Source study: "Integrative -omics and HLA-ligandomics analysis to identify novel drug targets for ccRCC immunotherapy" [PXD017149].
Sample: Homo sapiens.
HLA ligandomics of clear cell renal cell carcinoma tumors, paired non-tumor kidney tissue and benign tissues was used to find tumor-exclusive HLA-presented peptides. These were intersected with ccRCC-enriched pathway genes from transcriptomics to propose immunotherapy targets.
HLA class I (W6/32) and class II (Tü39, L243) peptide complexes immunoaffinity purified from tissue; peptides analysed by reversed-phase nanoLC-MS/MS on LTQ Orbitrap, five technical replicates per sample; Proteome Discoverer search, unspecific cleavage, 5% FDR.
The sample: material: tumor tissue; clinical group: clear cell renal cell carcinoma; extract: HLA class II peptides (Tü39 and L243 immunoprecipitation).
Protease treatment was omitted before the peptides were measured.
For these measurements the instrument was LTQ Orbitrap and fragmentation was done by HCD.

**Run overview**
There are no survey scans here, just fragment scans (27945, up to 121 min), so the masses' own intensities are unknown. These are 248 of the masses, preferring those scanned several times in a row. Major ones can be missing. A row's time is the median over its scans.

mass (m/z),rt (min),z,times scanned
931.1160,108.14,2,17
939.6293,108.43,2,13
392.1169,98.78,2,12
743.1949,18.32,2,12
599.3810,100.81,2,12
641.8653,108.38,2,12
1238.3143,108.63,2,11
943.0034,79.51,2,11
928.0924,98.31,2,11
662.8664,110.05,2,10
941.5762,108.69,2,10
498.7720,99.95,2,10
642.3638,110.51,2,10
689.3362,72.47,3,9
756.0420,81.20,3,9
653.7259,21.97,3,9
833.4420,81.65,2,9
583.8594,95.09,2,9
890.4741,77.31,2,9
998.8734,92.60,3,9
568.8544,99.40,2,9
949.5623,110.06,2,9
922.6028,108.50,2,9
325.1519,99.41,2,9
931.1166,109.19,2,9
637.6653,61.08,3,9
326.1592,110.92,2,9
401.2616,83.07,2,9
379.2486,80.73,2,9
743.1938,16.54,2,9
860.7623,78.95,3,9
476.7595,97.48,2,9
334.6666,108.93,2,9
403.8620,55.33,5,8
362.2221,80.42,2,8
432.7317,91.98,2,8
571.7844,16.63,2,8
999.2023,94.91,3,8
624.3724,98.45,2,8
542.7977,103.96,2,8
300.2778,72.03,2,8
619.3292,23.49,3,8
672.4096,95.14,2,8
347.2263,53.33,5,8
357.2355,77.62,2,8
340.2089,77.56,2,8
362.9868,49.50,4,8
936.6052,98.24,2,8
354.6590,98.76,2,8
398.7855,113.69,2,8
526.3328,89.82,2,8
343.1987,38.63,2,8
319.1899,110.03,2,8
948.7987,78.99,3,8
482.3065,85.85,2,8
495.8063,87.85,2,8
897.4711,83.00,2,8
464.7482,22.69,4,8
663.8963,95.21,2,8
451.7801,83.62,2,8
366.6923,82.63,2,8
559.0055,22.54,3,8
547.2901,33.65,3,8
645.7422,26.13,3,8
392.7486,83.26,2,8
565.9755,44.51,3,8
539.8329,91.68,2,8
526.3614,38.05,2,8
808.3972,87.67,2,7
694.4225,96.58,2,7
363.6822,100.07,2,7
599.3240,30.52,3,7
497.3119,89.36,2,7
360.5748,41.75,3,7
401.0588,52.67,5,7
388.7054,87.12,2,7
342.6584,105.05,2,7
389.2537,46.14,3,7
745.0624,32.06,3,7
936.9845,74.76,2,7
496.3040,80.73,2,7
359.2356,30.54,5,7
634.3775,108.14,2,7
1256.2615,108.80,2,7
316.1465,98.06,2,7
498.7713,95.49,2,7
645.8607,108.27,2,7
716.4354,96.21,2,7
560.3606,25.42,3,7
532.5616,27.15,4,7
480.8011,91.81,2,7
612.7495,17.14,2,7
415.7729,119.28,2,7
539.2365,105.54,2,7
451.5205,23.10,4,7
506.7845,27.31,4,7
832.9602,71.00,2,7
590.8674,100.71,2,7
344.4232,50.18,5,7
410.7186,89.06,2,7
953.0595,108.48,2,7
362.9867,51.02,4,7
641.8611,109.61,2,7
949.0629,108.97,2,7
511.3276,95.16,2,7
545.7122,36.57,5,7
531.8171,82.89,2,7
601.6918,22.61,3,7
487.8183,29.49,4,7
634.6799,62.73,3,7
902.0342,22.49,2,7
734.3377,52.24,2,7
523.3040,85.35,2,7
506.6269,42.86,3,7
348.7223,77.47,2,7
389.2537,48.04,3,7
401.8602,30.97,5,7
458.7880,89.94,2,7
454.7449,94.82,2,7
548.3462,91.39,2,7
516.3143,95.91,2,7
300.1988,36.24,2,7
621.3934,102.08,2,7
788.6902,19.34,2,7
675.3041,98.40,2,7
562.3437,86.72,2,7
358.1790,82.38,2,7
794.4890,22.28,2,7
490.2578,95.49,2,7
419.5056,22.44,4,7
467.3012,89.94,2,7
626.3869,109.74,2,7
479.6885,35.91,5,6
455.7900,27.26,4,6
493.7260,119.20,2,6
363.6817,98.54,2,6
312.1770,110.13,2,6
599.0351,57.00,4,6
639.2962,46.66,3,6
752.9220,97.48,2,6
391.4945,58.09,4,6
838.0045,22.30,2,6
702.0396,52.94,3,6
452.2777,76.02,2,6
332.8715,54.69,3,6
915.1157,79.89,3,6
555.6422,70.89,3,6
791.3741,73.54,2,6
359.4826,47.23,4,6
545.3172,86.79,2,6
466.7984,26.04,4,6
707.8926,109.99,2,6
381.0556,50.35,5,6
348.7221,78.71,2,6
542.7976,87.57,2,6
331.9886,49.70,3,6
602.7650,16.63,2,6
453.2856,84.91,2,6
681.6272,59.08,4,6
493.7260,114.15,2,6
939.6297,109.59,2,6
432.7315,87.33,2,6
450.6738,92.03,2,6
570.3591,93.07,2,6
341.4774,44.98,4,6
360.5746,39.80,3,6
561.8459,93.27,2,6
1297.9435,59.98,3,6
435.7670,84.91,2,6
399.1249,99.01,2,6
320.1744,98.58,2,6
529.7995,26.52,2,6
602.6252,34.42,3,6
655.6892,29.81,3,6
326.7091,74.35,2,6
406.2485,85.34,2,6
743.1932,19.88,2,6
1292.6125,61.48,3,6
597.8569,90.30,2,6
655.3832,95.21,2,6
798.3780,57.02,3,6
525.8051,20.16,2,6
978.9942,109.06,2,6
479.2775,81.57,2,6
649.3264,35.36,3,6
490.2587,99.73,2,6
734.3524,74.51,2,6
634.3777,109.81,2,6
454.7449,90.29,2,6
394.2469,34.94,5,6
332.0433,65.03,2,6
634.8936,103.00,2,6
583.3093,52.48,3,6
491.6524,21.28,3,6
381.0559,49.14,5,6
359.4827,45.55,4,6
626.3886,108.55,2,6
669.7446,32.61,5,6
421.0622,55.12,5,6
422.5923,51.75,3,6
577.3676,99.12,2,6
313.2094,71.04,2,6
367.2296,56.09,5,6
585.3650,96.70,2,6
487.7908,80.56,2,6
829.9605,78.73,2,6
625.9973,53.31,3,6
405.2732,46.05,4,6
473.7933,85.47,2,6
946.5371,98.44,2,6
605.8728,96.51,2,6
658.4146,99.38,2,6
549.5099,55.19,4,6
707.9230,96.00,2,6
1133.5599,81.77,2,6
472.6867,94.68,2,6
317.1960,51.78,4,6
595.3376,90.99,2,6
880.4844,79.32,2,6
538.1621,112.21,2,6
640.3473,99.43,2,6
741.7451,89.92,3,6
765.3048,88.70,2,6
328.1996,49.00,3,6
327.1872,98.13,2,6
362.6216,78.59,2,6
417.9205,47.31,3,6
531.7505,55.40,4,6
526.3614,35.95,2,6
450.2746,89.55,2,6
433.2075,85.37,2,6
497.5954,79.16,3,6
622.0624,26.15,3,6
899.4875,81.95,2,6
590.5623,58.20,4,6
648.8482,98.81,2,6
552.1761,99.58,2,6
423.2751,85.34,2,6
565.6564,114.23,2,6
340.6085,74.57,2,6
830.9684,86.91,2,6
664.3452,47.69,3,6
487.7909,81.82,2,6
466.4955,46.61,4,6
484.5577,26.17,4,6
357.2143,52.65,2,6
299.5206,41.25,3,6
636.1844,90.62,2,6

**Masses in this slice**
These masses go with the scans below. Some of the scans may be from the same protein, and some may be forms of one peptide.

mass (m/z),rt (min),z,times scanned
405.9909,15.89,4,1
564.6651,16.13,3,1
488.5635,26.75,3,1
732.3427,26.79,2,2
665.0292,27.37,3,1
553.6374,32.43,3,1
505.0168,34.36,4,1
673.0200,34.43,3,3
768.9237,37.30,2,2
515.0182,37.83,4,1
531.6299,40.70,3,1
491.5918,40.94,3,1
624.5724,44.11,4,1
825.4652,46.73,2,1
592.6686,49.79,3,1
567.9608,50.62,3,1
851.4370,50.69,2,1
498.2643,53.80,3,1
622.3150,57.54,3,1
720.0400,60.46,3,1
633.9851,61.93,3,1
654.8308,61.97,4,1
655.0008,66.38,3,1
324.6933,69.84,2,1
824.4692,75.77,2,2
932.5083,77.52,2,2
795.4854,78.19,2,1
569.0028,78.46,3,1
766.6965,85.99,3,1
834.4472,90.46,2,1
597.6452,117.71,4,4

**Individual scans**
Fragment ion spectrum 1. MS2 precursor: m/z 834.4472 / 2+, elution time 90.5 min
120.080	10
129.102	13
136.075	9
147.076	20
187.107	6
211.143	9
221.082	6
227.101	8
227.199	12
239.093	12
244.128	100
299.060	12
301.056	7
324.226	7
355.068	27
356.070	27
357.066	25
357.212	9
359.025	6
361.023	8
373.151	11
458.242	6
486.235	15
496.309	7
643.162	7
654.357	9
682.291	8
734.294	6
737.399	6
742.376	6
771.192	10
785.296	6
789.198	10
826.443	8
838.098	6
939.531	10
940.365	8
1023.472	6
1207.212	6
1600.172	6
Leading candidate: ATPLLMQALPM[Oxidation]GALPQ
Estimated confidence: fairly confident
Protein: HLA class II histocompatibility antigen gamma chain (CD74, P04233)
Interpreted peaks:
120.080	10	unassigned
129.102	13	unassigned
136.075	9	unassigned
147.076	20	y1
187.107	6	unassigned
211.143	9	unassigned
221.082	6	unassigned
227.101	8	y2-17
227.199	12	unassigned
239.093	12	unassigned
244.128	100	y2
299.060	12	unassigned
301.056	7	unassigned
324.226	7	internal-PLL
355.068	27	unassigned
356.070	27	unassigned
357.066	25	unassigned
357.212	9	y3
359.025	6	unassigned
361.023	8	unassigned
373.151	11	internal-PM[Oxidation]GA
458.242	6	unassigned
486.235	15	internal-PM[Oxidation]GAL
496.309	7	b5
643.162	7	unassigned
654.357	9	internal-PLLMQA
682.291	8	unassigned
734.294	6	unassigned
737.399	6	b7-18
742.376	6	unassigned
771.192	10	unassigned
785.296	6	unassigned
789.198	10	unassigned
826.443	8	b8
838.098	6	unassigned
939.531	10	b9
940.365	8	unassigned
1023.472	6	unassigned
1207.212	6	unassigned
1600.172	6	unassigned

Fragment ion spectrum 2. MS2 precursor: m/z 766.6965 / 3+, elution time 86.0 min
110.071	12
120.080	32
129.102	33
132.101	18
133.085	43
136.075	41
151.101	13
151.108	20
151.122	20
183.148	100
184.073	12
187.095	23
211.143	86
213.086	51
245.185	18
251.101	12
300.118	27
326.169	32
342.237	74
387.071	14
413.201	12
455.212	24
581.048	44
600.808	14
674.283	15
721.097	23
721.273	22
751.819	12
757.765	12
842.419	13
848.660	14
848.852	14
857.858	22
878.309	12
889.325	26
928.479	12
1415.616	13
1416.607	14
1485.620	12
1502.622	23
Leading candidate: no peptide assigned

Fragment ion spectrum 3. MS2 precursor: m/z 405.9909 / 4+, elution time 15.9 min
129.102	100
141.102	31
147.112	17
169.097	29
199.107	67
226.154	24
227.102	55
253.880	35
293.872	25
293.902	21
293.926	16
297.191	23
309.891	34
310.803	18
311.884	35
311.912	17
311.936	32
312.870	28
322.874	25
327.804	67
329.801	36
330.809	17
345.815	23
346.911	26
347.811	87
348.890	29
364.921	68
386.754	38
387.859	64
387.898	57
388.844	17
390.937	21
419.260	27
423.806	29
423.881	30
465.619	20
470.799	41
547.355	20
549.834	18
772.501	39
Leading candidate: PEPAKSAPAPKKGSKK
Estimated confidence: fairly confident
Protein: Histone H2B type 1-C/E/F/G/I (H2BC4, P62807) (or a close relative)
Interpreted peaks:
129.102	100	y1-18
141.102	31	unassigned
147.112	17	y1
169.097	29	unassigned
199.107	67	a2
226.154	24	unassigned
227.102	55	b2
253.880	35	unassigned
293.872	25	unassigned
293.902	21	unassigned
293.926	16	unassigned
297.191	23	internal-PAK
309.891	34	unassigned
310.803	18	unassigned
311.884	35	unassigned
311.912	17	unassigned
311.936	32	unassigned
312.870	28	unassigned
322.874	25	unassigned
327.804	67	unassigned
329.801	36	unassigned
330.809	17	unassigned
345.815	23	unassigned
346.911	26	unassigned
347.811	87	unassigned
348.890	29	unassigned
364.921	68	unassigned
386.754	38	y7^2
387.859	64	unassigned
387.898	57	unassigned
388.844	17	unassigned
390.937	21	unassigned
419.260	27	y4
423.806	29	unassigned
423.881	30	unassigned
465.619	20	y14^3
470.799	41	y9^2
547.355	20	y5
549.834	18	y11^2
772.501	39	y7

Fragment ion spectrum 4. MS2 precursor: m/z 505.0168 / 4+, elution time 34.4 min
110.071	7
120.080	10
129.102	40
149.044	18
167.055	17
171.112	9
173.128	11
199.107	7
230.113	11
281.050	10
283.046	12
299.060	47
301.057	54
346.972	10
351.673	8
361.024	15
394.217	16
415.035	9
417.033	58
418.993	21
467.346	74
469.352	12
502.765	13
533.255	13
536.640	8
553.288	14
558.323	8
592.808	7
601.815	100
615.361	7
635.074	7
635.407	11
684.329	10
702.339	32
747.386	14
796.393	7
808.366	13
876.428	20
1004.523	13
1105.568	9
Leading candidate: TQEKNTLPTKETIEQEK
Estimated confidence: confident
Protein: Thymosin beta-10 (TMSB10, P63313)
Interpreted peaks:
110.071	7	unassigned
120.080	10	unassigned
129.102	40	y1-18
149.044	18	unassigned
167.055	17	unassigned
171.112	9	unassigned
173.128	11	unassigned
199.107	7	unassigned
230.113	11	b2
281.050	10	unassigned
283.046	12	unassigned
299.060	47	unassigned
301.057	54	unassigned
346.972	10	unassigned
351.673	8	b6^2
361.024	15	unassigned
394.217	16	unassigned
415.035	9	unassigned
417.033	58	unassigned
418.993	21	unassigned
467.346	74	unassigned
469.352	12	unassigned
502.765	13	y8^2
533.255	13	y4
536.640	8	unassigned
553.288	14	y9^2
558.323	8	unassigned
592.808	7	y10-18^2
601.815	100	y10^2
615.361	7	unassigned
635.074	7	unassigned
635.407	11	unassigned
684.329	10	b6-18
702.339	32	b6
747.386	14	y6
796.393	7	unassigned
808.366	13	unassigned
876.428	20	y7
1004.523	13	y8
1105.568	9	y9

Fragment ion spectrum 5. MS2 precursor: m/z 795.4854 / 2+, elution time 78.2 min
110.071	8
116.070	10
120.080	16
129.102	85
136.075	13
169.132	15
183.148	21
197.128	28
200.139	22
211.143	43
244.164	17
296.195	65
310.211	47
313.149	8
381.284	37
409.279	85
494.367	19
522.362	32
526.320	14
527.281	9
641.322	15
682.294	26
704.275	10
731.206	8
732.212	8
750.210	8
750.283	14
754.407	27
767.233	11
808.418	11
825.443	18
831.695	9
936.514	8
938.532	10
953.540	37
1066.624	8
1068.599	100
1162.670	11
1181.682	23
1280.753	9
Leading candidate: LPVVLPQSTLNLAKP
Estimated confidence: confident
Protein: Serine protease 23 (PRSS23, O95084)
Interpreted peaks:
110.071	8	unassigned
116.070	10	y1
120.080	16	unassigned
129.102	85	unassigned
136.075	13	unassigned
169.132	15	internal-PV-28
183.148	21	a2
197.128	28	internal-PV
200.139	22	internal-AK
211.143	43	b2
244.164	17	y2
296.195	65	internal-PVV
310.211	47	b3
313.149	8	internal-PQS
381.284	37	a4
409.279	85	b4
494.367	19	a5
522.362	32	b5
526.320	14	unassigned
527.281	9	internal-PQSTL
641.322	15	internal-PQSTLN
682.294	26	unassigned
704.275	10	unassigned
731.206	8	unassigned
732.212	8	unassigned
750.210	8	unassigned
750.283	14	unassigned
754.407	27	unassigned
767.233	11	unassigned
808.418	11	unassigned
825.443	18	unassigned
831.695	9	unassigned
936.514	8	unassigned
938.532	10	unassigned
953.540	37	y9-18
1066.624	8	unassigned
1068.599	100	y10
1162.670	11	b11
1181.682	23	y11
1280.753	9	y12

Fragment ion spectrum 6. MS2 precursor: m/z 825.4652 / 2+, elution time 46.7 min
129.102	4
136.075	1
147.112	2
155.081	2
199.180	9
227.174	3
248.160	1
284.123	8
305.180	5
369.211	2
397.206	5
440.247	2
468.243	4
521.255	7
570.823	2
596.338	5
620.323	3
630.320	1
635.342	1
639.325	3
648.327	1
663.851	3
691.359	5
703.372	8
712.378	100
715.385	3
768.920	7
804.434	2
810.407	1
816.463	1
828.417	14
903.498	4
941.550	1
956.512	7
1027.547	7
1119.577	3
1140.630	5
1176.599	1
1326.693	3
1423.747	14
Leading candidate: LLPGELAKHAVSEGTK
Estimated confidence: confident
Protein: Histone H2B type 1-C/E/F/G/I (H2BC4, P62807) (or a close relative)
Interpreted peaks:
129.102	4	y1-18
136.075	1	unassigned
147.112	2	y1
155.081	2	internal-PG
199.180	9	a2
227.174	3	b2
248.160	1	y2
284.123	8	internal-PGE
305.180	5	y3
369.211	2	unassigned
397.206	5	internal-LPGE
440.247	2	unassigned
468.243	4	internal-PGELA
521.255	7	y5
570.823	2	y11^2
596.338	5	internal-PGELAK
620.323	3	y6
630.320	1	unassigned
635.342	1	y12^2
639.325	3	unassigned
648.327	1	unassigned
663.851	3	y13^2
691.359	5	y7
703.372	8	y14-18^2
712.378	100	y14^2
715.385	3	unassigned
768.920	7	y15^2
804.434	2	unassigned
810.407	1	y8-18
816.463	1	parent-18^2
828.417	14	y8
903.498	4	unassigned
941.550	1	b9-18
956.512	7	y9
1027.547	7	y10
1119.577	3	unassigned
1140.630	5	y11
1176.599	1	unassigned
1326.693	3	y13
1423.747	14	y14

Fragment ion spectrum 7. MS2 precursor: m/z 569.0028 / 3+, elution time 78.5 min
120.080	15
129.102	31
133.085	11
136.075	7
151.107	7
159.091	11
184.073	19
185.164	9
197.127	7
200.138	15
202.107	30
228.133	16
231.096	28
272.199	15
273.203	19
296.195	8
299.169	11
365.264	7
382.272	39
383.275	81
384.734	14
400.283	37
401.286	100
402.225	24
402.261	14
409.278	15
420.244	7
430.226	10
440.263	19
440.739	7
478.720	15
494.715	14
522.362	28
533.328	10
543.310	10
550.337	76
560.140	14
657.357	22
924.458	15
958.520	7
Against scan 5, the neutral mass is about 115.03 Da heavier. The peaks in common include scan 5's b4 and b5. Moved by the same mass: that scan's y1 to 231.096 (y2 here).
Leading candidate: LPVVLPQSTLNLAKPD
Estimated confidence: fairly confident
Protein: Serine protease 23 (PRSS23, O95084)
Interpreted peaks:
120.080	15	unassigned
129.102	31	unassigned
133.085	11	unassigned
136.075	7	unassigned
151.107	7	unassigned
159.091	11	unassigned
184.073	19	unassigned
185.164	9	unassigned
197.127	7	unassigned
200.138	15	unassigned
202.107	30	unassigned
228.133	16	unassigned
231.096	28	y2
272.199	15	unassigned
273.203	19	unassigned
296.195	8	unassigned
299.169	11	unassigned
365.264	7	unassigned
382.272	39	unassigned
383.275	81	unassigned
384.734	14	unassigned
400.283	37	unassigned
401.286	100	unassigned
402.225	24	unassigned
402.261	14	unassigned
409.278	15	b4
420.244	7	unassigned
430.226	10	y4
440.263	19	unassigned
440.739	7	unassigned
478.720	15	unassigned
494.715	14	unassigned
522.362	28	b5
533.328	10	unassigned
543.310	10	y5
550.337	76	unassigned
560.140	14	unassigned
657.357	22	y6
924.458	15	unassigned
958.520	7	y9

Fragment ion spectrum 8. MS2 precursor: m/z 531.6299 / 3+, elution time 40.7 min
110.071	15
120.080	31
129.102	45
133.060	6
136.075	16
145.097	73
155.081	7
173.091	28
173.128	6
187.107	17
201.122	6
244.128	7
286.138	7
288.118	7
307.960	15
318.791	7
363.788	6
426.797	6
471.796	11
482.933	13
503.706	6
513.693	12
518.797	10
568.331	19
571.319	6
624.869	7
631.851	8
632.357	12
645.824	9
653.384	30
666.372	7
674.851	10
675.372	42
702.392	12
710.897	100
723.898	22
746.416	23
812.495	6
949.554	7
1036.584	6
Leading candidate: TADGIVSHLKKQAGPA
Estimated confidence: confident
Protein: Protein disulfide-isomerase A3 (PDIA3, P30101)
Interpreted peaks:
110.071	15	imm. H
120.080	31	unassigned
129.102	45	unassigned
133.060	6	unassigned
136.075	16	unassigned
145.097	73	a2
155.081	7	b2-18
173.091	28	b2
173.128	6	unassigned
187.107	17	y2
201.122	6	unassigned
244.128	7	y3
286.138	7	internal-DGI
288.118	7	b3
307.960	15	unassigned
318.791	7	unassigned
363.788	6	unassigned
426.797	6	unassigned
471.796	11	unassigned
482.933	13	unassigned
503.706	6	unassigned
513.693	12	unassigned
518.797	10	y10^2
568.331	19	y11^2
571.319	6	y6
624.869	7	y12^2
631.851	8	unassigned
632.357	12	unassigned
645.824	9	unassigned
653.384	30	y13^2
666.372	7	b13-18^2
674.851	10	unassigned
675.372	42	b13^2
702.392	12	unassigned
710.897	100	y14^2
723.898	22	unassigned
746.416	23	y15^2
812.495	6	y8
949.554	7	y9
1036.584	6	y10

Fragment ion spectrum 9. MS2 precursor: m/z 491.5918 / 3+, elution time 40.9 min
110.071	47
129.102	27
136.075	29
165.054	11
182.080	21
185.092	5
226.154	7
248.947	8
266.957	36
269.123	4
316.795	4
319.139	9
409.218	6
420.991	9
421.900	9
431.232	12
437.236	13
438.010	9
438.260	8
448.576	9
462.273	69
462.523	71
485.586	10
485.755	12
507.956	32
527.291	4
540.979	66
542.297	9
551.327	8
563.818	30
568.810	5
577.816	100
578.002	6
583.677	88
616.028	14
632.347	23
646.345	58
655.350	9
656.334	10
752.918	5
Leading candidate: ERIAGEASRLAHY
Estimated confidence: confident
Protein: Histone H2B type 1-C/E/F/G/I (H2BC4, P62807) (or a close relative)
Interpreted peaks:
110.071	47	imm. H
129.102	27	unassigned
136.075	29	imm. Y
165.054	11	unassigned
182.080	21	y1
185.092	5	unassigned
226.154	7	unassigned
248.947	8	unassigned
266.957	36	unassigned
269.123	4	b2-17
316.795	4	unassigned
319.139	9	y2
409.218	6	y7^2
420.991	9	unassigned
421.900	9	unassigned
431.232	12	unassigned
437.236	13	unassigned
438.010	9	unassigned
438.260	8	unassigned
448.576	9	y12^3
462.273	69	unassigned
462.523	71	unassigned
485.586	10	parent-18^3
485.755	12	b9^2
507.956	32	unassigned
527.291	4	b5
540.979	66	unassigned
542.297	9	b10^2
551.327	8	unassigned
563.818	30	unassigned
568.810	5	b11-18^2
577.816	100	b11^2
578.002	6	unassigned
583.677	88	unassigned
616.028	14	unassigned
632.347	23	unassigned
646.345	58	b12^2
655.350	9	unassigned
656.334	10	b6
752.918	5	unassigned

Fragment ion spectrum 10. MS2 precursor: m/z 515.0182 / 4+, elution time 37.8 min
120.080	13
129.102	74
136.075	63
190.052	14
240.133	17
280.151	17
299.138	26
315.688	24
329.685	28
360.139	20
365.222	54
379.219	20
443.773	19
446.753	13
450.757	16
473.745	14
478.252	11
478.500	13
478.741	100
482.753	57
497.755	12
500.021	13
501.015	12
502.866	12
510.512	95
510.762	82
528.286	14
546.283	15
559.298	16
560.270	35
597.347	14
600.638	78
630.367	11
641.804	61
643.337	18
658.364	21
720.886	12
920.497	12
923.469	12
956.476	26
Leading candidate: EKYRVVYYPTRGGKPDE
Estimated confidence: fairly confident
Protein: Collagen alpha-1(XIV) chain (COL14A1, Q05707)
Interpreted peaks:
120.080	13	unassigned
129.102	74	unassigned
136.075	63	imm. Y
190.052	14	unassigned
240.133	17	b2-18
280.151	17	b4-18^2
299.138	26	unassigned
315.688	24	unassigned
329.685	28	b5-18^2
360.139	20	y3
365.222	54	unassigned
379.219	20	b6-18^2
443.773	19	unassigned
446.753	13	unassigned
450.757	16	unassigned
473.745	14	unassigned
478.252	11	unassigned
478.500	13	unassigned
478.741	100	y9^2
482.753	57	y16^4
497.755	12	unassigned
500.021	13	unassigned
501.015	12	unassigned
502.866	12	unassigned
510.512	95	parent-18^4
510.762	82	parent-17^4
528.286	14	unassigned
546.283	15	y14^3
559.298	16	b4-18
560.270	35	y10^2
597.347	14	internal-PTRGGK
600.638	78	y15^3
630.367	11	unassigned
641.804	61	y11^2
643.337	18	y16^3
658.364	21	b5-18
720.886	12	unassigned
920.497	12	b7-18
923.469	12	unassigned
956.476	26	y9

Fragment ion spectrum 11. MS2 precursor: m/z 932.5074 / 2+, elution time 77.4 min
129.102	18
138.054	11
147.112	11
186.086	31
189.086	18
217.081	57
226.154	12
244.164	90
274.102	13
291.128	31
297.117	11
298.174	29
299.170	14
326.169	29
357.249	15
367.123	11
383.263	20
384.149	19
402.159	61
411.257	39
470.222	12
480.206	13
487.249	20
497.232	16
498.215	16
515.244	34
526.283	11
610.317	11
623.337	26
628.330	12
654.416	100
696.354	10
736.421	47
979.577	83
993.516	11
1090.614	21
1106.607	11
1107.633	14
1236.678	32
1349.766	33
Leading candidate: SEGQILEQPLDPSLIPK
Estimated confidence: confident
Protein: Coiled-coil domain-containing protein 80 (CCDC80, Q76M96)
Interpreted peaks:
129.102	18	y1-18
138.054	11	unassigned
147.112	11	y1
186.086	31	internal-GQ
189.086	18	a2
217.081	57	b2
226.154	12	y2-18
244.164	90	y2
274.102	13	b3
291.128	31	unassigned
297.117	11	unassigned
298.174	29	internal-PSL
299.170	14	internal-GQI
326.169	29	internal-PLD
357.249	15	y3
367.123	11	unassigned
383.263	20	unassigned
384.149	19	b4-18
402.159	61	b4
411.257	39	internal-PSLI
470.222	12	unassigned
480.206	13	unassigned
487.249	20	a5
497.232	16	b5-18
498.215	16	b5-17
515.244	34	b5
526.283	11	unassigned
610.317	11	b6-18
623.337	26	internal-PLDPSL
628.330	12	b6
654.416	100	y6
696.354	10	unassigned
736.421	47	unassigned
979.577	83	y9
993.516	11	unassigned
1090.614	21	y10-17
1106.607	11	unassigned
1107.633	14	y10
1236.678	32	y11
1349.766	33	y12

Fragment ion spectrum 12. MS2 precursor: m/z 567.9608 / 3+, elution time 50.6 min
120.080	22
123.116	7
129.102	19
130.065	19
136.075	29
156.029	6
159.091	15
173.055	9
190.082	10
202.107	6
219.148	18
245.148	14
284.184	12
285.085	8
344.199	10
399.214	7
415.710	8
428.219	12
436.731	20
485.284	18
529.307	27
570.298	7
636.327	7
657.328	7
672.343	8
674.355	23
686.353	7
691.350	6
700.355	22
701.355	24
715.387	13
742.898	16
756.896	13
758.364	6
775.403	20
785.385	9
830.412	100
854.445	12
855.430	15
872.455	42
Leading candidate: SARLTWDPTSRQING
Estimated confidence: confident
Protein: Collagen alpha-1(XIV) chain (COL14A1, Q05707)
Interpreted peaks:
120.080	22	unassigned
123.116	7	unassigned
129.102	19	unassigned
130.065	19	unassigned
136.075	29	unassigned
156.029	6	unassigned
159.091	15	imm. W
173.055	9	y2-17
190.082	10	y2
202.107	6	unassigned
219.148	18	unassigned
245.148	14	unassigned
284.184	12	unassigned
285.085	8	unassigned
344.199	10	unassigned
399.214	7	unassigned
415.710	8	b7^2
428.219	12	y8-17^2
436.731	20	y8^2
485.284	18	internal-SRQI
529.307	27	b5
570.298	7	y5-17
636.327	7	b11^2
657.328	7	y6-17
672.343	8	unassigned
674.355	23	y6
686.353	7	unassigned
691.350	6	b12-18^2
700.355	22	b12^2
701.355	24	unassigned
715.387	13	b6
742.898	16	unassigned
756.896	13	b13^2
758.364	6	unassigned
775.403	20	y7
785.385	9	unassigned
830.412	100	b7
854.445	12	y8-18
855.430	15	y8-17
872.455	42	y8

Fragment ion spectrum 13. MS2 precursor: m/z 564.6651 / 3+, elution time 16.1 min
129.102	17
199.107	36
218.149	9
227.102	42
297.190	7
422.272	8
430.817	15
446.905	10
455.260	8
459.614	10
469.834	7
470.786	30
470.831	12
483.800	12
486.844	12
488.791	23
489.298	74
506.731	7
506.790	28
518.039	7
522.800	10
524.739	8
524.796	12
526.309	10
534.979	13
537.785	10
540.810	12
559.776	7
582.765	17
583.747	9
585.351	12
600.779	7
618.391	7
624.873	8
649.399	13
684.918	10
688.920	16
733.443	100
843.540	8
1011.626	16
Relative to scan 3, this peptide measures about 71.04 Da heavier. Recurring here: scan 3's b2. Shifted by that mass, divided by the ion's charge: that scan's y1 to 218.149 (y2 here), y5 to 618.391 (y6 here), y7 to 843.540 (y8 here), y7^2 to 422.272 (y8^2 here), y11^2 to 585.351 (y12^2 here).
Leading candidate: PEPAKSAPAPKKGSKKA
Estimated confidence: confident
Protein: Histone H2B type 1-C/E/F/G/I (H2BC4, P62807) (or a close relative)
Interpreted peaks:
129.102	17	unassigned
199.107	36	a2
218.149	9	y2
227.102	42	b2
297.190	7	internal-PAK
422.272	8	y8^2
430.817	15	unassigned
446.905	10	unassigned
455.260	8	internal-PAKSA
459.614	10	unassigned
469.834	7	unassigned
470.786	30	unassigned
470.831	12	unassigned
483.800	12	unassigned
486.844	12	unassigned
488.791	23	unassigned
489.298	74	y15^3
506.731	7	unassigned
506.790	28	unassigned
518.039	7	unassigned
522.800	10	unassigned
524.739	8	unassigned
524.796	12	unassigned
526.309	10	unassigned
534.979	13	unassigned
537.785	10	unassigned
540.810	12	unassigned
559.776	7	unassigned
582.765	17	unassigned
583.747	9	unassigned
585.351	12	y12^2
600.779	7	unassigned
618.391	7	y6
624.873	8	unassigned
649.399	13	y13^2
684.918	10	y14^2
688.920	16	unassigned
733.443	100	y15^2
843.540	8	y8
1011.626	16	y10

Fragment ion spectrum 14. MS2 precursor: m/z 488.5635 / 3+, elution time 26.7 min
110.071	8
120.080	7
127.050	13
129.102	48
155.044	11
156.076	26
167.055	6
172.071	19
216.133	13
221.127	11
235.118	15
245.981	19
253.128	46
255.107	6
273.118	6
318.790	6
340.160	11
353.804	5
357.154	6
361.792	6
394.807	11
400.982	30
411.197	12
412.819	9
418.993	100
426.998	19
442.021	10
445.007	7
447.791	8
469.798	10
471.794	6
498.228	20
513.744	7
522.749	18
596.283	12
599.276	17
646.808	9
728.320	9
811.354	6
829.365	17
Leading candidate: GNTFSKTETSASPH
Estimated confidence: confident
Protein: Tyrosine-protein kinase HCK (HCK, P08631)
Interpreted peaks:
110.071	8	imm. H
120.080	7	imm. F
127.050	13	unassigned
129.102	48	unassigned
155.044	11	b2-17
156.076	26	y1
167.055	6	unassigned
172.071	19	b2
216.133	13	internal-SK
221.127	11	unassigned
235.118	15	y2-18
245.981	19	unassigned
253.128	46	y2
255.107	6	b3-18
273.118	6	b3
318.790	6	unassigned
340.160	11	y3
353.804	5	unassigned
357.154	6	unassigned
361.792	6	unassigned
394.807	11	unassigned
400.982	30	unassigned
411.197	12	y4
412.819	9	unassigned
418.993	100	unassigned
426.998	19	unassigned
442.021	10	unassigned
445.007	7	unassigned
447.791	8	unassigned
469.798	10	unassigned
471.794	6	unassigned
498.228	20	y5
513.744	7	y10-18^2
522.749	18	y10^2
596.283	12	y11^2
599.276	17	y6
646.808	9	y12^2
728.320	9	y7
811.354	6	y8-18
829.365	17	y8

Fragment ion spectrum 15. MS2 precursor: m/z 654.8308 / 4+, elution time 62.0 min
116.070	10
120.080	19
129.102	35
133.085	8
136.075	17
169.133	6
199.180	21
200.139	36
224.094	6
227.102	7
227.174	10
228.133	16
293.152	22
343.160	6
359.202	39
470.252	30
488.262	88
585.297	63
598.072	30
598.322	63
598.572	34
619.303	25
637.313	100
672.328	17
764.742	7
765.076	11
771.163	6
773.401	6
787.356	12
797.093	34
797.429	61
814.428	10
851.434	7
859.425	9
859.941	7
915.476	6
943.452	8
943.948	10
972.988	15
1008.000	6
Leading candidate: NLDFLKAVDTNRASVGQDSPEPRS
Estimated confidence: fairly confident
Protein: Plexin domain-containing protein 2 (PLXDC2, Q6UX71)
Interpreted peaks:
116.070	10	unassigned
120.080	19	imm. F
129.102	35	unassigned
133.085	8	unassigned
136.075	17	unassigned
169.133	6	unassigned
199.180	21	unassigned
200.139	36	a2
224.094	6	unassigned
227.102	7	unassigned
227.174	10	unassigned
228.133	16	b2
293.152	22	y5^2
343.160	6	b3
359.202	39	y3
470.252	30	unassigned
488.262	88	unassigned
585.297	63	y5
598.072	30	unassigned
598.322	63	unassigned
598.572	34	unassigned
619.303	25	unassigned
637.313	100	unassigned
672.328	17	y6
764.742	7	unassigned
765.076	11	unassigned
771.163	6	unassigned
773.401	6	b14^2
787.356	12	y7
797.093	34	unassigned
797.429	61	unassigned
814.428	10	b15-17^2
851.434	7	unassigned
859.425	9	unassigned
859.941	7	unassigned
915.476	6	b17^2
943.452	8	y18^2
943.948	10	y18^2 isotope
972.988	15	b18^2
1008.000	6	unassigned

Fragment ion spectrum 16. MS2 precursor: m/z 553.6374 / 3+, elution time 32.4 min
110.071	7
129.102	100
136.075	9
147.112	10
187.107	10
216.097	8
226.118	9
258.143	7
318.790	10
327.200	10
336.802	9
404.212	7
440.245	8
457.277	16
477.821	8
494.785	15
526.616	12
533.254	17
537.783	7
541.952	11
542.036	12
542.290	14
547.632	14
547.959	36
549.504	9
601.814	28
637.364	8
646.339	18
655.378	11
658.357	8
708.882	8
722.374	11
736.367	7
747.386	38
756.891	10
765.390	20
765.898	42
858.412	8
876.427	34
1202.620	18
Relative to scan 4, the neutral mass is about 358.15 Da lighter. Shared peaks include that scan's y4, y6, y7 and y10^2.
Leading candidate: KNTLPTKETIEQEK
Estimated confidence: confident
Protein: Thymosin beta-10 (TMSB10, P63313)
Interpreted peaks:
110.071	7	unassigned
129.102	100	y1-18
136.075	9	unassigned
147.112	10	y1
187.107	10	unassigned
216.097	8	internal-NT
226.118	9	b2-17
258.143	7	y2-18
318.790	10	unassigned
327.200	10	internal-PTK
336.802	9	unassigned
404.212	7	y3
440.245	8	b4-17
457.277	16	b4
477.821	8	unassigned
494.785	15	unassigned
526.616	12	unassigned
533.254	17	y4
537.783	7	unassigned
541.952	11	unassigned
542.036	12	unassigned
542.290	14	unassigned
547.632	14	parent-18^3
547.959	36	parent-17^3
549.504	9	unassigned
601.814	28	y10^2
637.364	8	b6-18
646.339	18	y5
655.378	11	b6
658.357	8	y11^2
708.882	8	y12^2
722.374	11	unassigned
736.367	7	unassigned
747.386	38	y6
756.891	10	b13^2
765.390	20	unassigned
765.898	42	y13^2
858.412	8	y7-18
876.427	34	y7
1202.620	18	y10

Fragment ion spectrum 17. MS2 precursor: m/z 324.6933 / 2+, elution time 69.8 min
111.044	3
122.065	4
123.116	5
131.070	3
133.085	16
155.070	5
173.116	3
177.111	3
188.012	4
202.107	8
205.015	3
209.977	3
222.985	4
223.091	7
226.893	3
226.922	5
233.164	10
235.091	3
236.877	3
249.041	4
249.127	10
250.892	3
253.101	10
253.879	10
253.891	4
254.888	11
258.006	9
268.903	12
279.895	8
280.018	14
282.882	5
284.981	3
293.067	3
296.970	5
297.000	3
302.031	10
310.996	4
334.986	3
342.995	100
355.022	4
Leading candidate: no confident match

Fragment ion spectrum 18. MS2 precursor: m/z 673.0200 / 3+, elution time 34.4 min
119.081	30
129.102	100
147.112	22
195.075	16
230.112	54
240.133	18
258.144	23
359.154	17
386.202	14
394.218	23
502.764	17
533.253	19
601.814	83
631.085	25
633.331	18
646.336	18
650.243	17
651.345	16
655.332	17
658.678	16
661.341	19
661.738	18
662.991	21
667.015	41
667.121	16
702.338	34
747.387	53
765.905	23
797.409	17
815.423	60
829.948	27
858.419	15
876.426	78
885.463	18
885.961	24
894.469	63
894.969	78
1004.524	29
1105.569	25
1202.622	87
The same neutral mass as scan 4, in a different charge state and at about the same time. The peaks in common include scan 4's b6, y4, y6, y7, y8, y8^2, y9 and y10^2.
Leading candidate: TQEKNTLPTKETIEQEK
Estimated confidence: confident
Protein: Thymosin beta-10 (TMSB10, P63313)
Interpreted peaks:
119.081	30	unassigned
129.102	100	y1-18
147.112	22	y1
195.075	16	unassigned
230.112	54	b2
240.133	18	unassigned
258.144	23	y2-18
359.154	17	b3
386.202	14	y3-18
394.218	23	unassigned
502.764	17	y8^2
533.253	19	y4
601.814	83	y10^2
631.085	25	unassigned
633.331	18	unassigned
646.336	18	y5
650.243	17	unassigned
651.345	16	unassigned
655.332	17	unassigned
658.678	16	unassigned
661.341	19	unassigned
661.738	18	unassigned
662.991	21	unassigned
667.015	41	parent-18^3
667.121	16	unassigned
702.338	34	b6
747.387	53	y6
765.905	23	y13^2
797.409	17	b7-18
815.423	60	b7
829.948	27	y14^2
858.419	15	y7-18
876.426	78	y7
885.463	18	y15-18^2
885.961	24	y15-17^2
894.469	63	y15^2
894.969	78	y15^2 isotope
1004.524	29	y8
1105.569	25	y9
1202.622	87	y10

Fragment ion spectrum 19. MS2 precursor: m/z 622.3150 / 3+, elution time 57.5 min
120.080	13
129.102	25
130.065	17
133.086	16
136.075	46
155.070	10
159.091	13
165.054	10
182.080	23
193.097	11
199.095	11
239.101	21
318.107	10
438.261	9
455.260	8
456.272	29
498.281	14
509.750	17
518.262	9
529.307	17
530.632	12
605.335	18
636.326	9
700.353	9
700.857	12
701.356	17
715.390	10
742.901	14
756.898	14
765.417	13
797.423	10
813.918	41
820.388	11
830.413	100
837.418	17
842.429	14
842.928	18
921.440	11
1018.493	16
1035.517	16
Compared with scan 12, the neutral mass is about 163.06 Da heavier. The peaks in common include scan 12's b5, b6, b7, b11^2, b12^2 and b13^2. Moved by the same mass, divided by the ion's charge: that scan's y6 to 837.418 (y7 here), y8 to 1035.517 (y9 here), y8^2 to 518.262 (y9^2 here).
Leading candidate: SARLTWDPTSRQINGY
Estimated confidence: confident
Protein: Collagen alpha-1(XIV) chain (COL14A1, Q05707)
Interpreted peaks:
120.080	13	unassigned
129.102	25	unassigned
130.065	17	unassigned
133.086	16	unassigned
136.075	46	imm. Y
155.070	10	unassigned
159.091	13	imm. W
165.054	10	unassigned
182.080	23	y1
193.097	11	unassigned
199.095	11	unassigned
239.101	21	y2
318.107	10	unassigned
438.261	9	unassigned
455.260	8	unassigned
456.272	29	unassigned
498.281	14	unassigned
509.750	17	y9-17^2
518.262	9	y9^2
529.307	17	b5
530.632	12	unassigned
605.335	18	unassigned
636.326	9	b11^2
700.353	9	b12^2
700.857	12	b12^2 isotope
701.356	17	b12^2 2nd isotope
715.390	10	b6
742.901	14	unassigned
756.898	14	b13^2
765.417	13	unassigned
797.423	10	unassigned
813.918	41	b14^2
820.388	11	y7-17
830.413	100	b7
837.418	17	y7
842.429	14	b15^2
842.928	18	b15^2 isotope
921.440	11	y8-17
1018.493	16	y9-17
1035.517	16	y9

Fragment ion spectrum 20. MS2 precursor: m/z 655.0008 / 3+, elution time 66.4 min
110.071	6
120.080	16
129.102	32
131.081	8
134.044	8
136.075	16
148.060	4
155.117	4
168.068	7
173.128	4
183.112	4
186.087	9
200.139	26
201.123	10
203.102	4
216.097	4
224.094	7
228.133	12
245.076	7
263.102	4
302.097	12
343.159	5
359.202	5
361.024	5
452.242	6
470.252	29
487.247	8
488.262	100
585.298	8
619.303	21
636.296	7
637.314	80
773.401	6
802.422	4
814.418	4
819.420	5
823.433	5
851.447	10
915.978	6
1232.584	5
Relative to scan 15, this peptide measures about 653.31 Da lighter. Shared peaks include scan 15's b2, b3 and b14^2. Moved by the same mass: that scan's y7 to 134.044 (y1 here).
Leading candidate: NLDFLKAVDTNRASVGQD
Estimated confidence: fairly confident
Protein: Plexin domain-containing protein 2 (PLXDC2, Q6UX71)
Interpreted peaks:
110.071	6	unassigned
120.080	16	imm. F
129.102	32	unassigned
131.081	8	unassigned
134.044	8	y1
136.075	16	unassigned
148.060	4	unassigned
155.117	4	unassigned
168.068	7	unassigned
173.128	4	unassigned
183.112	4	unassigned
186.087	9	unassigned
200.139	26	a2
201.123	10	unassigned
203.102	4	unassigned
216.097	4	unassigned
224.094	7	unassigned
228.133	12	b2
245.076	7	y2-17
263.102	4	unassigned
302.097	12	y3-17
343.159	5	b3
359.202	5	unassigned
361.024	5	unassigned
452.242	6	unassigned
470.252	29	unassigned
487.247	8	unassigned
488.262	100	unassigned
585.298	8	b5-18
619.303	21	unassigned
636.296	7	unassigned
637.314	80	unassigned
773.401	6	b14^2
802.422	4	unassigned
814.418	4	b15-17^2
819.420	5	unassigned
823.433	5	unassigned
851.447	10	b16^2
915.978	6	unassigned
1232.584	5	y12

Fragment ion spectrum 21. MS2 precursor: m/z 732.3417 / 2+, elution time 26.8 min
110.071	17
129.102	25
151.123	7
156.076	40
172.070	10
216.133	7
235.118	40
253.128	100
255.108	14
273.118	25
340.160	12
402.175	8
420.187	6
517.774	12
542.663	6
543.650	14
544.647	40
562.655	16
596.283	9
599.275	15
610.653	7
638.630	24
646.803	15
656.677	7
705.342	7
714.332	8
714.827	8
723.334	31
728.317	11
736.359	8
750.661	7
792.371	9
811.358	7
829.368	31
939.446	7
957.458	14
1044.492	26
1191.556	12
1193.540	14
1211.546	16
Same neutral mass as scan 14, at another charge and at about the same time. The peaks in common include that scan's y1, y2, y3, y6, y7, y8, y11^2 and y12^2.
Leading candidate: GNTFSKTETSASPH
Estimated confidence: confident
Protein: Tyrosine-protein kinase HCK (HCK, P08631)
Interpreted peaks:
110.071	17	imm. H
129.102	25	unassigned
151.123	7	unassigned
156.076	40	y1
172.070	10	b2
216.133	7	internal-SK
235.118	40	y2-18
253.128	100	y2
255.108	14	b3-18
273.118	25	b3
340.160	12	y3
402.175	8	b4-18
420.187	6	b4
517.774	12	unassigned
542.663	6	unassigned
543.650	14	unassigned
544.647	40	unassigned
562.655	16	unassigned
596.283	9	y11^2
599.275	15	y6
610.653	7	unassigned
638.630	24	unassigned
646.803	15	y12^2
656.677	7	unassigned
705.342	7	unassigned
714.332	8	unassigned
714.827	8	unassigned
723.334	31	parent-18^2
728.317	11	y7
736.359	8	b7
750.661	7	unassigned
792.371	9	unassigned
811.358	7	y8-18
829.368	31	y8
939.446	7	y9-18
957.458	14	y9
1044.492	26	y10
1191.556	12	y11
1193.540	14	b12-18
1211.546	16	b12

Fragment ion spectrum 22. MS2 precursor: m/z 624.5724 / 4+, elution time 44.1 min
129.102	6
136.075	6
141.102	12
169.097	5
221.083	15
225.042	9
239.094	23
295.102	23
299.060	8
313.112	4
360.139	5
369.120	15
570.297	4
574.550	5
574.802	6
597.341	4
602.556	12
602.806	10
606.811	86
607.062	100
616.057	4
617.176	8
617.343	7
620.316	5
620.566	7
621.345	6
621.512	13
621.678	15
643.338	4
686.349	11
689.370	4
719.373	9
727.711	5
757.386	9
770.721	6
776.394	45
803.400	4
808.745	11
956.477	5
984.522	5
Relative to scan 10, this peptide measures about 438.22 Da heavier. The peaks in common include that scan's y3, y9 and y16^3.
Leading candidate: APGNVEKYRVVYYPTRGGKPDE
Estimated confidence: fairly confident
Protein: Collagen alpha-1(XIV) chain (COL14A1, Q05707)
Interpreted peaks:
129.102	6	unassigned
136.075	6	imm. Y
141.102	12	a2
169.097	5	b2
221.083	15	unassigned
225.042	9	unassigned
239.094	23	unassigned
295.102	23	unassigned
299.060	8	unassigned
313.112	4	unassigned
360.139	5	y3
369.120	15	unassigned
570.297	4	unassigned
574.550	5	unassigned
574.802	6	unassigned
597.341	4	internal-PTRGGK
602.556	12	unassigned
602.806	10	unassigned
606.811	86	y21^4
607.062	100	y21^4 isotope
616.057	4	unassigned
617.176	8	unassigned
617.343	7	unassigned
620.316	5	parent-17^4
620.566	7	parent-17^4 isotope
621.345	6	unassigned
621.512	13	unassigned
621.678	15	unassigned
643.338	4	y16^3
686.349	11	y17^3
689.370	4	unassigned
719.373	9	y18^3
727.711	5	unassigned
757.386	9	y19^3
770.721	6	unassigned
776.394	45	y20^3
803.400	4	unassigned
808.745	11	y21^3
956.477	5	y9
984.522	5	unassigned

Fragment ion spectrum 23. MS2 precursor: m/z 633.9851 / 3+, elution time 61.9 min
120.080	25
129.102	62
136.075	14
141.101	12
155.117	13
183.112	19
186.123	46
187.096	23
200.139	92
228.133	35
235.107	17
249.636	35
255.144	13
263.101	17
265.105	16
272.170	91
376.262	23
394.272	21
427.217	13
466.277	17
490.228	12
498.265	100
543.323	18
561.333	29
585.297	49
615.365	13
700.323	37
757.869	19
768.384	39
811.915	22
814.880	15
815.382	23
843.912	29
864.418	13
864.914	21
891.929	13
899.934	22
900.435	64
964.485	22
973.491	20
Leading candidate: NVPTIDIHM[Oxidation]NQIGFER
Estimated confidence: tentative
Protein: Procollagen-lysine,2-oxoglutarate 5-dioxygenase 1 (PLOD1, Q02809), if the peptide is right
Interpreted peaks:
120.080	25	imm. F
129.102	62	unassigned
136.075	14	unassigned
141.101	12	unassigned
155.117	13	unassigned
183.112	19	unassigned
186.123	46	a2
187.096	23	unassigned
200.139	92	unassigned
228.133	35	unassigned
235.107	17	unassigned
249.636	35	unassigned
255.144	13	unassigned
263.101	17	unassigned
265.105	16	unassigned
272.170	91	unassigned
376.262	23	unassigned
394.272	21	unassigned
427.217	13	unassigned
466.277	17	unassigned
490.228	12	unassigned
498.265	100	unassigned
543.323	18	unassigned
561.333	29	unassigned
585.297	49	unassigned
615.365	13	unassigned
700.323	37	unassigned
757.869	19	unassigned
768.384	39	unassigned
811.915	22	y14-64^2
814.880	15	unassigned
815.382	23	unassigned
843.912	29	y14^2
864.418	13	unassigned
864.914	21	unassigned
891.929	13	unassigned
899.934	22	unassigned
900.435	64	unassigned
964.485	22	unassigned
973.491	20	unassigned
Probably mixed in: NLDFLKAVDTNRASVGQDSPEPR/4 at m/z 633.07, with b2 228.133, y2 272.170, b4 490.228, y4 498.265, y5 585.297, y6 700.323

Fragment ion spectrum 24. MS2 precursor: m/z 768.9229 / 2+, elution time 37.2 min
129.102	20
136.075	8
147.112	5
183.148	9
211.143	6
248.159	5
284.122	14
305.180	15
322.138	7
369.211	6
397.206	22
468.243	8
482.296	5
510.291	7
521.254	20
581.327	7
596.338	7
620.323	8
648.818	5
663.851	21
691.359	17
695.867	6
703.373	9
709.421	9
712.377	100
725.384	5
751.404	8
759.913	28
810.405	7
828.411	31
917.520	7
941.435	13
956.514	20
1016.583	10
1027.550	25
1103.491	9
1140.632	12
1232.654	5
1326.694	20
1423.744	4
Relative to scan 6, the neutral mass is about 113.08 Da lighter. The peaks in common include that scan's y8, y9, y10, y11, y13, y13^2, y14 and y14^2.
Leading candidate: LPGELAKHAVSEGTK
Estimated confidence: confident
Protein: Histone H2B type 1-C/E/F/G/I (H2BC4, P62807) (or a close relative)
Interpreted peaks:
129.102	20	y1-18
136.075	8	unassigned
147.112	5	y1
183.148	9	a2
211.143	6	b2
248.159	5	y2
284.122	14	internal-PGE
305.180	15	y3
322.138	7	unassigned
369.211	6	a4
397.206	22	b4
468.243	8	internal-PGELA
482.296	5	a5
510.291	7	b5
521.254	20	y5
581.327	7	b6
596.338	7	internal-PGELAK
620.323	8	y6
648.818	5	unassigned
663.851	21	y13^2
691.359	17	y7
695.867	6	b14^2
703.373	9	y14-18^2
709.421	9	b7
712.377	100	y14^2
725.384	5	unassigned
751.404	8	unassigned
759.913	28	parent-18^2
810.405	7	y8-18
828.411	31	y8
917.520	7	b9
941.435	13	unassigned
956.514	20	y9
1016.583	10	b10
1027.550	25	y10
1103.491	9	unassigned
1140.632	12	y11
1232.654	5	b12
1326.694	20	y13
1423.744	4	y14

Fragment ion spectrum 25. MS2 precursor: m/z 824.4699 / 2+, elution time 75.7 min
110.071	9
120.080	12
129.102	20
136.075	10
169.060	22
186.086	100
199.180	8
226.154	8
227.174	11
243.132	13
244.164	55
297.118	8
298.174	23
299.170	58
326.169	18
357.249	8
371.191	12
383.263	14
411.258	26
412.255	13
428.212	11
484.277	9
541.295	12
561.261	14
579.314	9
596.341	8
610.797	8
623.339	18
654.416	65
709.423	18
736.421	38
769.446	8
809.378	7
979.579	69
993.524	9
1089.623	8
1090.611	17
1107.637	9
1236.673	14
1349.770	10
Relative to scan 11, this peptide measures about 216.07 Da lighter. Recurring here: scan 11's y2, y3, y6, y9, y10, y11 and y12. Shifted by that mass: that scan's b4 to 186.086 (b2 here), b5 to 299.170 (b3 here), b6 to 412.255 (b4 here).
Leading candidate: GQILEQPLDPSLIPK
Estimated confidence: confident
Protein: Coiled-coil domain-containing protein 80 (CCDC80, Q76M96)
Interpreted peaks:
110.071	9	unassigned
120.080	12	unassigned
129.102	20	y1-18
136.075	10	unassigned
169.060	22	b2-17
186.086	100	b2
199.180	8	internal-IL-28
226.154	8	y2-18
227.174	11	internal-IL
243.132	13	internal-LE
244.164	55	y2
297.118	8	unassigned
298.174	23	internal-PSL
299.170	58	b3
326.169	18	internal-PLD
357.249	8	y3
371.191	12	internal-LEQ
383.263	14	unassigned
411.258	26	internal-PSLI
412.255	13	b4
428.212	11	unassigned
484.277	9	internal-QILE
541.295	12	b5
561.261	14	unassigned
579.314	9	unassigned
596.341	8	unassigned
610.797	8	unassigned
623.339	18	internal-PLDPSL
654.416	65	y6
709.423	18	unassigned
736.421	38	unassigned
769.446	8	y7
809.378	7	unassigned
979.579	69	y9
993.524	9	unassigned
1089.623	8	y10-18
1090.611	17	y10-17
1107.637	9	y10
1236.673	14	y11
1349.770	10	y12

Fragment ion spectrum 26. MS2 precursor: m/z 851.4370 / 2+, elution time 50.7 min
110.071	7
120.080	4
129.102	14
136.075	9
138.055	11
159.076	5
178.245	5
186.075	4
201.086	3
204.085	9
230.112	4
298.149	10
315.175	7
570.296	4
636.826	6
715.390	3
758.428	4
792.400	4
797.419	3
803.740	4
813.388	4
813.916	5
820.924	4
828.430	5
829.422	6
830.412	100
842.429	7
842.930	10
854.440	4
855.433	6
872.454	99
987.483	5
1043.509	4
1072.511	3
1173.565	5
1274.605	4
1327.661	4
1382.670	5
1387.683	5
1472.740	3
The same neutral mass as scan 12, at another charge and at about the same time. Shared peaks include that scan's b6, b7 and y8.
Leading candidate: SARLTWDPTSRQING
Estimated confidence: confident
Protein: Collagen alpha-1(XIV) chain (COL14A1, Q05707)
Interpreted peaks:
110.071	7	unassigned
120.080	4	unassigned
129.102	14	unassigned
136.075	9	unassigned
138.055	11	unassigned
159.076	5	b2
178.245	5	unassigned
186.075	4	unassigned
201.086	3	unassigned
204.085	9	unassigned
230.112	4	unassigned
298.149	10	b3-17
315.175	7	b3
570.296	4	y5-17
636.826	6	unassigned
715.390	3	b6
758.428	4	unassigned
792.400	4	unassigned
797.419	3	unassigned
803.740	4	unassigned
813.388	4	b7-17
813.916	5	b14^2
820.924	4	unassigned
828.430	5	unassigned
829.422	6	unassigned
830.412	100	b7
842.429	7	parent-18^2
842.930	10	parent-17^2
854.440	4	y8-18
855.433	6	y8-17
872.454	99	y8
987.483	5	y9
1043.509	4	unassigned
1072.511	3	unassigned
1173.565	5	y10
1274.605	4	y11
1327.661	4	unassigned
1382.670	5	b12-17
1387.683	5	y12
1472.740	3	unassigned

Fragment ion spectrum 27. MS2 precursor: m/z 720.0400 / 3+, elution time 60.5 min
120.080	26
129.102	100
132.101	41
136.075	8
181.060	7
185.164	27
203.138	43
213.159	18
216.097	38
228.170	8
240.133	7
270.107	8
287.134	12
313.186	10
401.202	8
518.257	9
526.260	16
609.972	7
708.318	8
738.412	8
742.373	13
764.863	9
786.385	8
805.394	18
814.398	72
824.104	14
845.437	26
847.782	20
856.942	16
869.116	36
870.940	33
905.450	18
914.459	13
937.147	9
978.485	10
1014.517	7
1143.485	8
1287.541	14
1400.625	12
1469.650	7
Leading candidate: IVKPNGEKPDEFESGISQAL
Estimated confidence: fairly confident
Protein: Small ribosomal subunit protein eS7 (RPS7, P62081)
Interpreted peaks:
120.080	26	imm. F
129.102	100	unassigned
132.101	41	y1
136.075	8	unassigned
181.060	7	unassigned
185.164	27	a2
203.138	43	y2
213.159	18	b2
216.097	38	internal-SQ
228.170	8	internal-VK
240.133	7	unassigned
270.107	8	unassigned
287.134	12	internal-SQA
313.186	10	y3-18
401.202	8	y4-17
518.257	9	unassigned
526.260	16	internal-PNGEK
609.972	7	unassigned
708.318	8	unassigned
738.412	8	b7
742.373	13	b13^2
764.863	9	unassigned
786.385	8	unassigned
805.394	18	b15-18^2
814.398	72	b15^2
824.104	14	unassigned
845.437	26	unassigned
847.782	20	unassigned
856.942	16	unassigned
869.116	36	unassigned
870.940	33	b16^2
905.450	18	b17-18^2
914.459	13	b17^2
937.147	9	unassigned
978.485	10	b18^2
1014.517	7	unassigned
1143.485	8	unassigned
1287.541	14	unassigned
1400.625	12	unassigned
1469.650	7	unassigned

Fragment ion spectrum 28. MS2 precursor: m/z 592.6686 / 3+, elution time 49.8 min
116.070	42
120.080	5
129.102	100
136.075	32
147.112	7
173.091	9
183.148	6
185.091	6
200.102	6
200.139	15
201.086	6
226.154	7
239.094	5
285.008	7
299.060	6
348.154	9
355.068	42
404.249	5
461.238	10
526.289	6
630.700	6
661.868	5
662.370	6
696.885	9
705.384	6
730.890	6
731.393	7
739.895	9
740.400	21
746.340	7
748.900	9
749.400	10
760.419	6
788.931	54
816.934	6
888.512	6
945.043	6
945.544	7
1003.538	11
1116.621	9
Leading candidate: AKPSYLIDKNLESAVK
Estimated confidence: confident
Protein: Nck-associated protein 1 (NCKAP1, Q9Y2A7)
Interpreted peaks:
116.070	42	unassigned
120.080	5	unassigned
129.102	100	y1-18
136.075	32	imm. Y
147.112	7	y1
173.091	9	unassigned
183.148	6	unassigned
185.091	6	unassigned
200.102	6	unassigned
200.139	15	b2
201.086	6	unassigned
226.154	7	unassigned
239.094	5	unassigned
285.008	7	unassigned
299.060	6	unassigned
348.154	9	internal-PSY
355.068	42	unassigned
404.249	5	y4
461.238	10	internal-PSYL
526.289	6	y14^3
630.700	6	unassigned
661.868	5	unassigned
662.370	6	unassigned
696.885	9	y12^2
705.384	6	unassigned
730.890	6	unassigned
731.393	7	y13-18^2
739.895	9	unassigned
740.400	21	y13^2
746.340	7	unassigned
748.900	9	unassigned
749.400	10	unassigned
760.419	6	y7
788.931	54	y14^2
816.934	6	unassigned
888.512	6	y8
945.043	6	unassigned
945.544	7	unassigned
1003.538	11	y9
1116.621	9	y10

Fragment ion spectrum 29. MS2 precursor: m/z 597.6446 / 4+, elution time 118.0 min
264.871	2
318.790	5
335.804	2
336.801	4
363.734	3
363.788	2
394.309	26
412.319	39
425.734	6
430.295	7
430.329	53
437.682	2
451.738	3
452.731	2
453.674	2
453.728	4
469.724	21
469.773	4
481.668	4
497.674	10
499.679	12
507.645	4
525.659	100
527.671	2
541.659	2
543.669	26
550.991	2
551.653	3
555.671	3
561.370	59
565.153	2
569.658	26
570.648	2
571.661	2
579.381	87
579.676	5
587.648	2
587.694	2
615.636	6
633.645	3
Leading candidate: no confident match

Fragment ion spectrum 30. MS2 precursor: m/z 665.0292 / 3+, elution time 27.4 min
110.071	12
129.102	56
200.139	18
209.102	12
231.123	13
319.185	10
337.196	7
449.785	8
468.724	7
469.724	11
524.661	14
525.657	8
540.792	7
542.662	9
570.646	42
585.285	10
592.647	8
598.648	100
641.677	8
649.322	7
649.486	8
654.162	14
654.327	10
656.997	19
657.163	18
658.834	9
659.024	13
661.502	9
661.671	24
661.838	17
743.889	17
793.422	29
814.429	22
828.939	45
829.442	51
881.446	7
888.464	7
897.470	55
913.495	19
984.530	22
Leading candidate: AKHAVSEGTKAVTKYTSSK
Estimated confidence: confident
Protein: Histone H2B type 1-C/E/F/G/I (H2BC4, P62807) (or a close relative)
Interpreted peaks:
110.071	12	imm. H
129.102	56	y1-18
200.139	18	b2
209.102	12	unassigned
231.123	13	unassigned
319.185	10	b3-18
337.196	7	b3
449.785	8	unassigned
468.724	7	unassigned
469.724	11	unassigned
524.661	14	unassigned
525.657	8	unassigned
540.792	7	b11^2
542.662	9	unassigned
570.646	42	unassigned
585.285	10	y5
592.647	8	unassigned
598.648	100	y17^3
641.677	8	unassigned
649.322	7	unassigned
649.486	8	unassigned
654.162	14	unassigned
654.327	10	unassigned
656.997	19	unassigned
657.163	18	unassigned
658.834	9	unassigned
659.024	13	parent-18^3
661.502	9	unassigned
661.671	24	unassigned
661.838	17	unassigned
743.889	17	y14^2
793.422	29	y15^2
814.429	22	y7
828.939	45	y16^2
829.442	51	y16^2 isotope
881.446	7	b9
888.464	7	y17-18^2
897.470	55	y17^2
913.495	19	y8
984.530	22	y9

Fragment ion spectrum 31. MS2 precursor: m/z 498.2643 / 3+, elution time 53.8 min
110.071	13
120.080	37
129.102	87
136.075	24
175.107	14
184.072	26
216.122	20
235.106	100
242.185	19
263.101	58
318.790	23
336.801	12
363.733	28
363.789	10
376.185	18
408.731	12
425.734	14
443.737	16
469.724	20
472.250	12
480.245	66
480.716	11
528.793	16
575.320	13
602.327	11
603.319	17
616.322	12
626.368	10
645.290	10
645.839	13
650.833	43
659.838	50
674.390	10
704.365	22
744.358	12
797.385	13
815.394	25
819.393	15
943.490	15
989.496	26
Leading candidate: DFLKAVDTNRASVG
Estimated confidence: confident
Protein: Plexin domain-containing protein 2 (PLXDC2, Q6UX71)
Interpreted peaks:
110.071	13	unassigned
120.080	37	imm. F
129.102	87	unassigned
136.075	24	unassigned
175.107	14	y2
184.072	26	unassigned
216.122	20	unassigned
235.106	100	a2
242.185	19	internal-LK
263.101	58	b2
318.790	23	unassigned
336.801	12	unassigned
363.733	28	unassigned
363.789	10	unassigned
376.185	18	b3
408.731	12	unassigned
425.734	14	unassigned
443.737	16	unassigned
469.724	20	unassigned
472.250	12	y5-17
480.245	66	unassigned
480.716	11	unassigned
528.793	16	unassigned
575.320	13	b5
602.327	11	unassigned
603.319	17	y6
616.322	12	b11^2
626.368	10	unassigned
645.290	10	unassigned
645.839	13	unassigned
650.833	43	b12-18^2
659.838	50	b12^2
674.390	10	b6
704.365	22	y7
744.358	12	unassigned
797.385	13	unassigned
815.394	25	unassigned
819.393	15	y8
943.490	15	unassigned
989.496	26	y10

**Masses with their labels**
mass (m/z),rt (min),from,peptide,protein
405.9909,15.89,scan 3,PEPAKSAPAPKKGSKK,H2BC4 (or a close relative)
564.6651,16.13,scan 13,PEPAKSAPAPKKGSKKA,H2BC4 (or a close relative)
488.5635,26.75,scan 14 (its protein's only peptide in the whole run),GNTFSKTETSASPH,HCK (rests on one peptide)
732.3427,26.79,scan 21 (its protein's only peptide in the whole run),GNTFSKTETSASPH,HCK (rests on one peptide)
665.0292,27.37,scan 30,AKHAVSEGTKAVTKYTSSK,H2BC4 (or a close relative)
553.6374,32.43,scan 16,KNTLPTKETIEQEK,TMSB10
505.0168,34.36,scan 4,TQEKNTLPTKETIEQEK,TMSB10
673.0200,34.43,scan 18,TQEKNTLPTKETIEQEK,TMSB10
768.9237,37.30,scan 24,LPGELAKHAVSEGTK,H2BC4 (or a close relative)
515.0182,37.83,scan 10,EKYRVVYYPTRGGKPDE,COL14A1
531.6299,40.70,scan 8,TADGIVSHLKKQAGPA,PDIA3
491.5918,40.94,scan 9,ERIAGEASRLAHY,H2BC4 (or a close relative)
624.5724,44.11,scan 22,APGNVEKYRVVYYPTRGGKPDE,COL14A1
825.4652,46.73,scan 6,LLPGELAKHAVSEGTK,H2BC4 (or a close relative)
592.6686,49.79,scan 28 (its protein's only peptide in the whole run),AKPSYLIDKNLESAVK,NCKAP1 (rests on one peptide)
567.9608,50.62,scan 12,SARLTWDPTSRQING,COL14A1
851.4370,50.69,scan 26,SARLTWDPTSRQING,COL14A1
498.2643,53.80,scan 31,DFLKAVDTNRASVG,PLXDC2
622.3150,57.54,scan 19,SARLTWDPTSRQINGY,COL14A1
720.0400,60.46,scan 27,IVKPNGEKPDEFESGISQAL,RPS7
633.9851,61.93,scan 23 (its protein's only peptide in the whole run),NVPTIDIHM[Oxidation]NQIGFER (uncertain),"PLOD1, if the peptide is right (rests on one peptide)"
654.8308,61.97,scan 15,NLDFLKAVDTNRASVGQDSPEPRS,PLXDC2
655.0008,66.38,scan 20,NLDFLKAVDTNRASVGQD,PLXDC2
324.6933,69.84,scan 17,unlabelled,-
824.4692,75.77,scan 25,GQILEQPLDPSLIPK,CCDC80
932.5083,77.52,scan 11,SEGQILEQPLDPSLIPK,CCDC80
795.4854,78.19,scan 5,LPVVLPQSTLNLAKP,PRSS23
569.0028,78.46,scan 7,LPVVLPQSTLNLAKPD,PRSS23
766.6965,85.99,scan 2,unlabelled,-
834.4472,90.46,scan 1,ATPLLMQALPM[Oxidation]GALPQ,CD74
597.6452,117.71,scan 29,unlabelled,-

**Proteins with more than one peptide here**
- Scans 3, 6, 9, 13, 24 and 30: 6 peptides of Histone H2B type 1-C/E/F/G/I (H2BC4, P62807). These scans cover residues 2-18, 72-84 and 102-126 of its 126 residues. Each could also come from a close relative.
- Scans 4, 16 and 18: 2 peptides of Thymosin beta-10 (TMSB10, P63313). These scans cover residues 23-39 of its 44 residues.
- Scans 5 and 7: 2 peptides of Serine protease 23 (PRSS23, O95084). These scans cover residues 37-52 of its 383 residues.
- Scans 10, 12, 19, 22 and 26: 4 peptides of Collagen alpha-1(XIV) chain (COL14A1, Q05707). These scans cover residues 376-397 and 550-565 of its 1796 residues.
- Scans 11 and 25: 2 peptides of Coiled-coil domain-containing protein 80 (CCDC80, Q76M96). These scans cover residues 205-221 of its 950 residues.
- Scans 15, 20 and 31: 3 peptides of Plexin domain-containing protein 2 (PLXDC2, Q6UX71). These scans cover residues 68-91 of its 529 residues.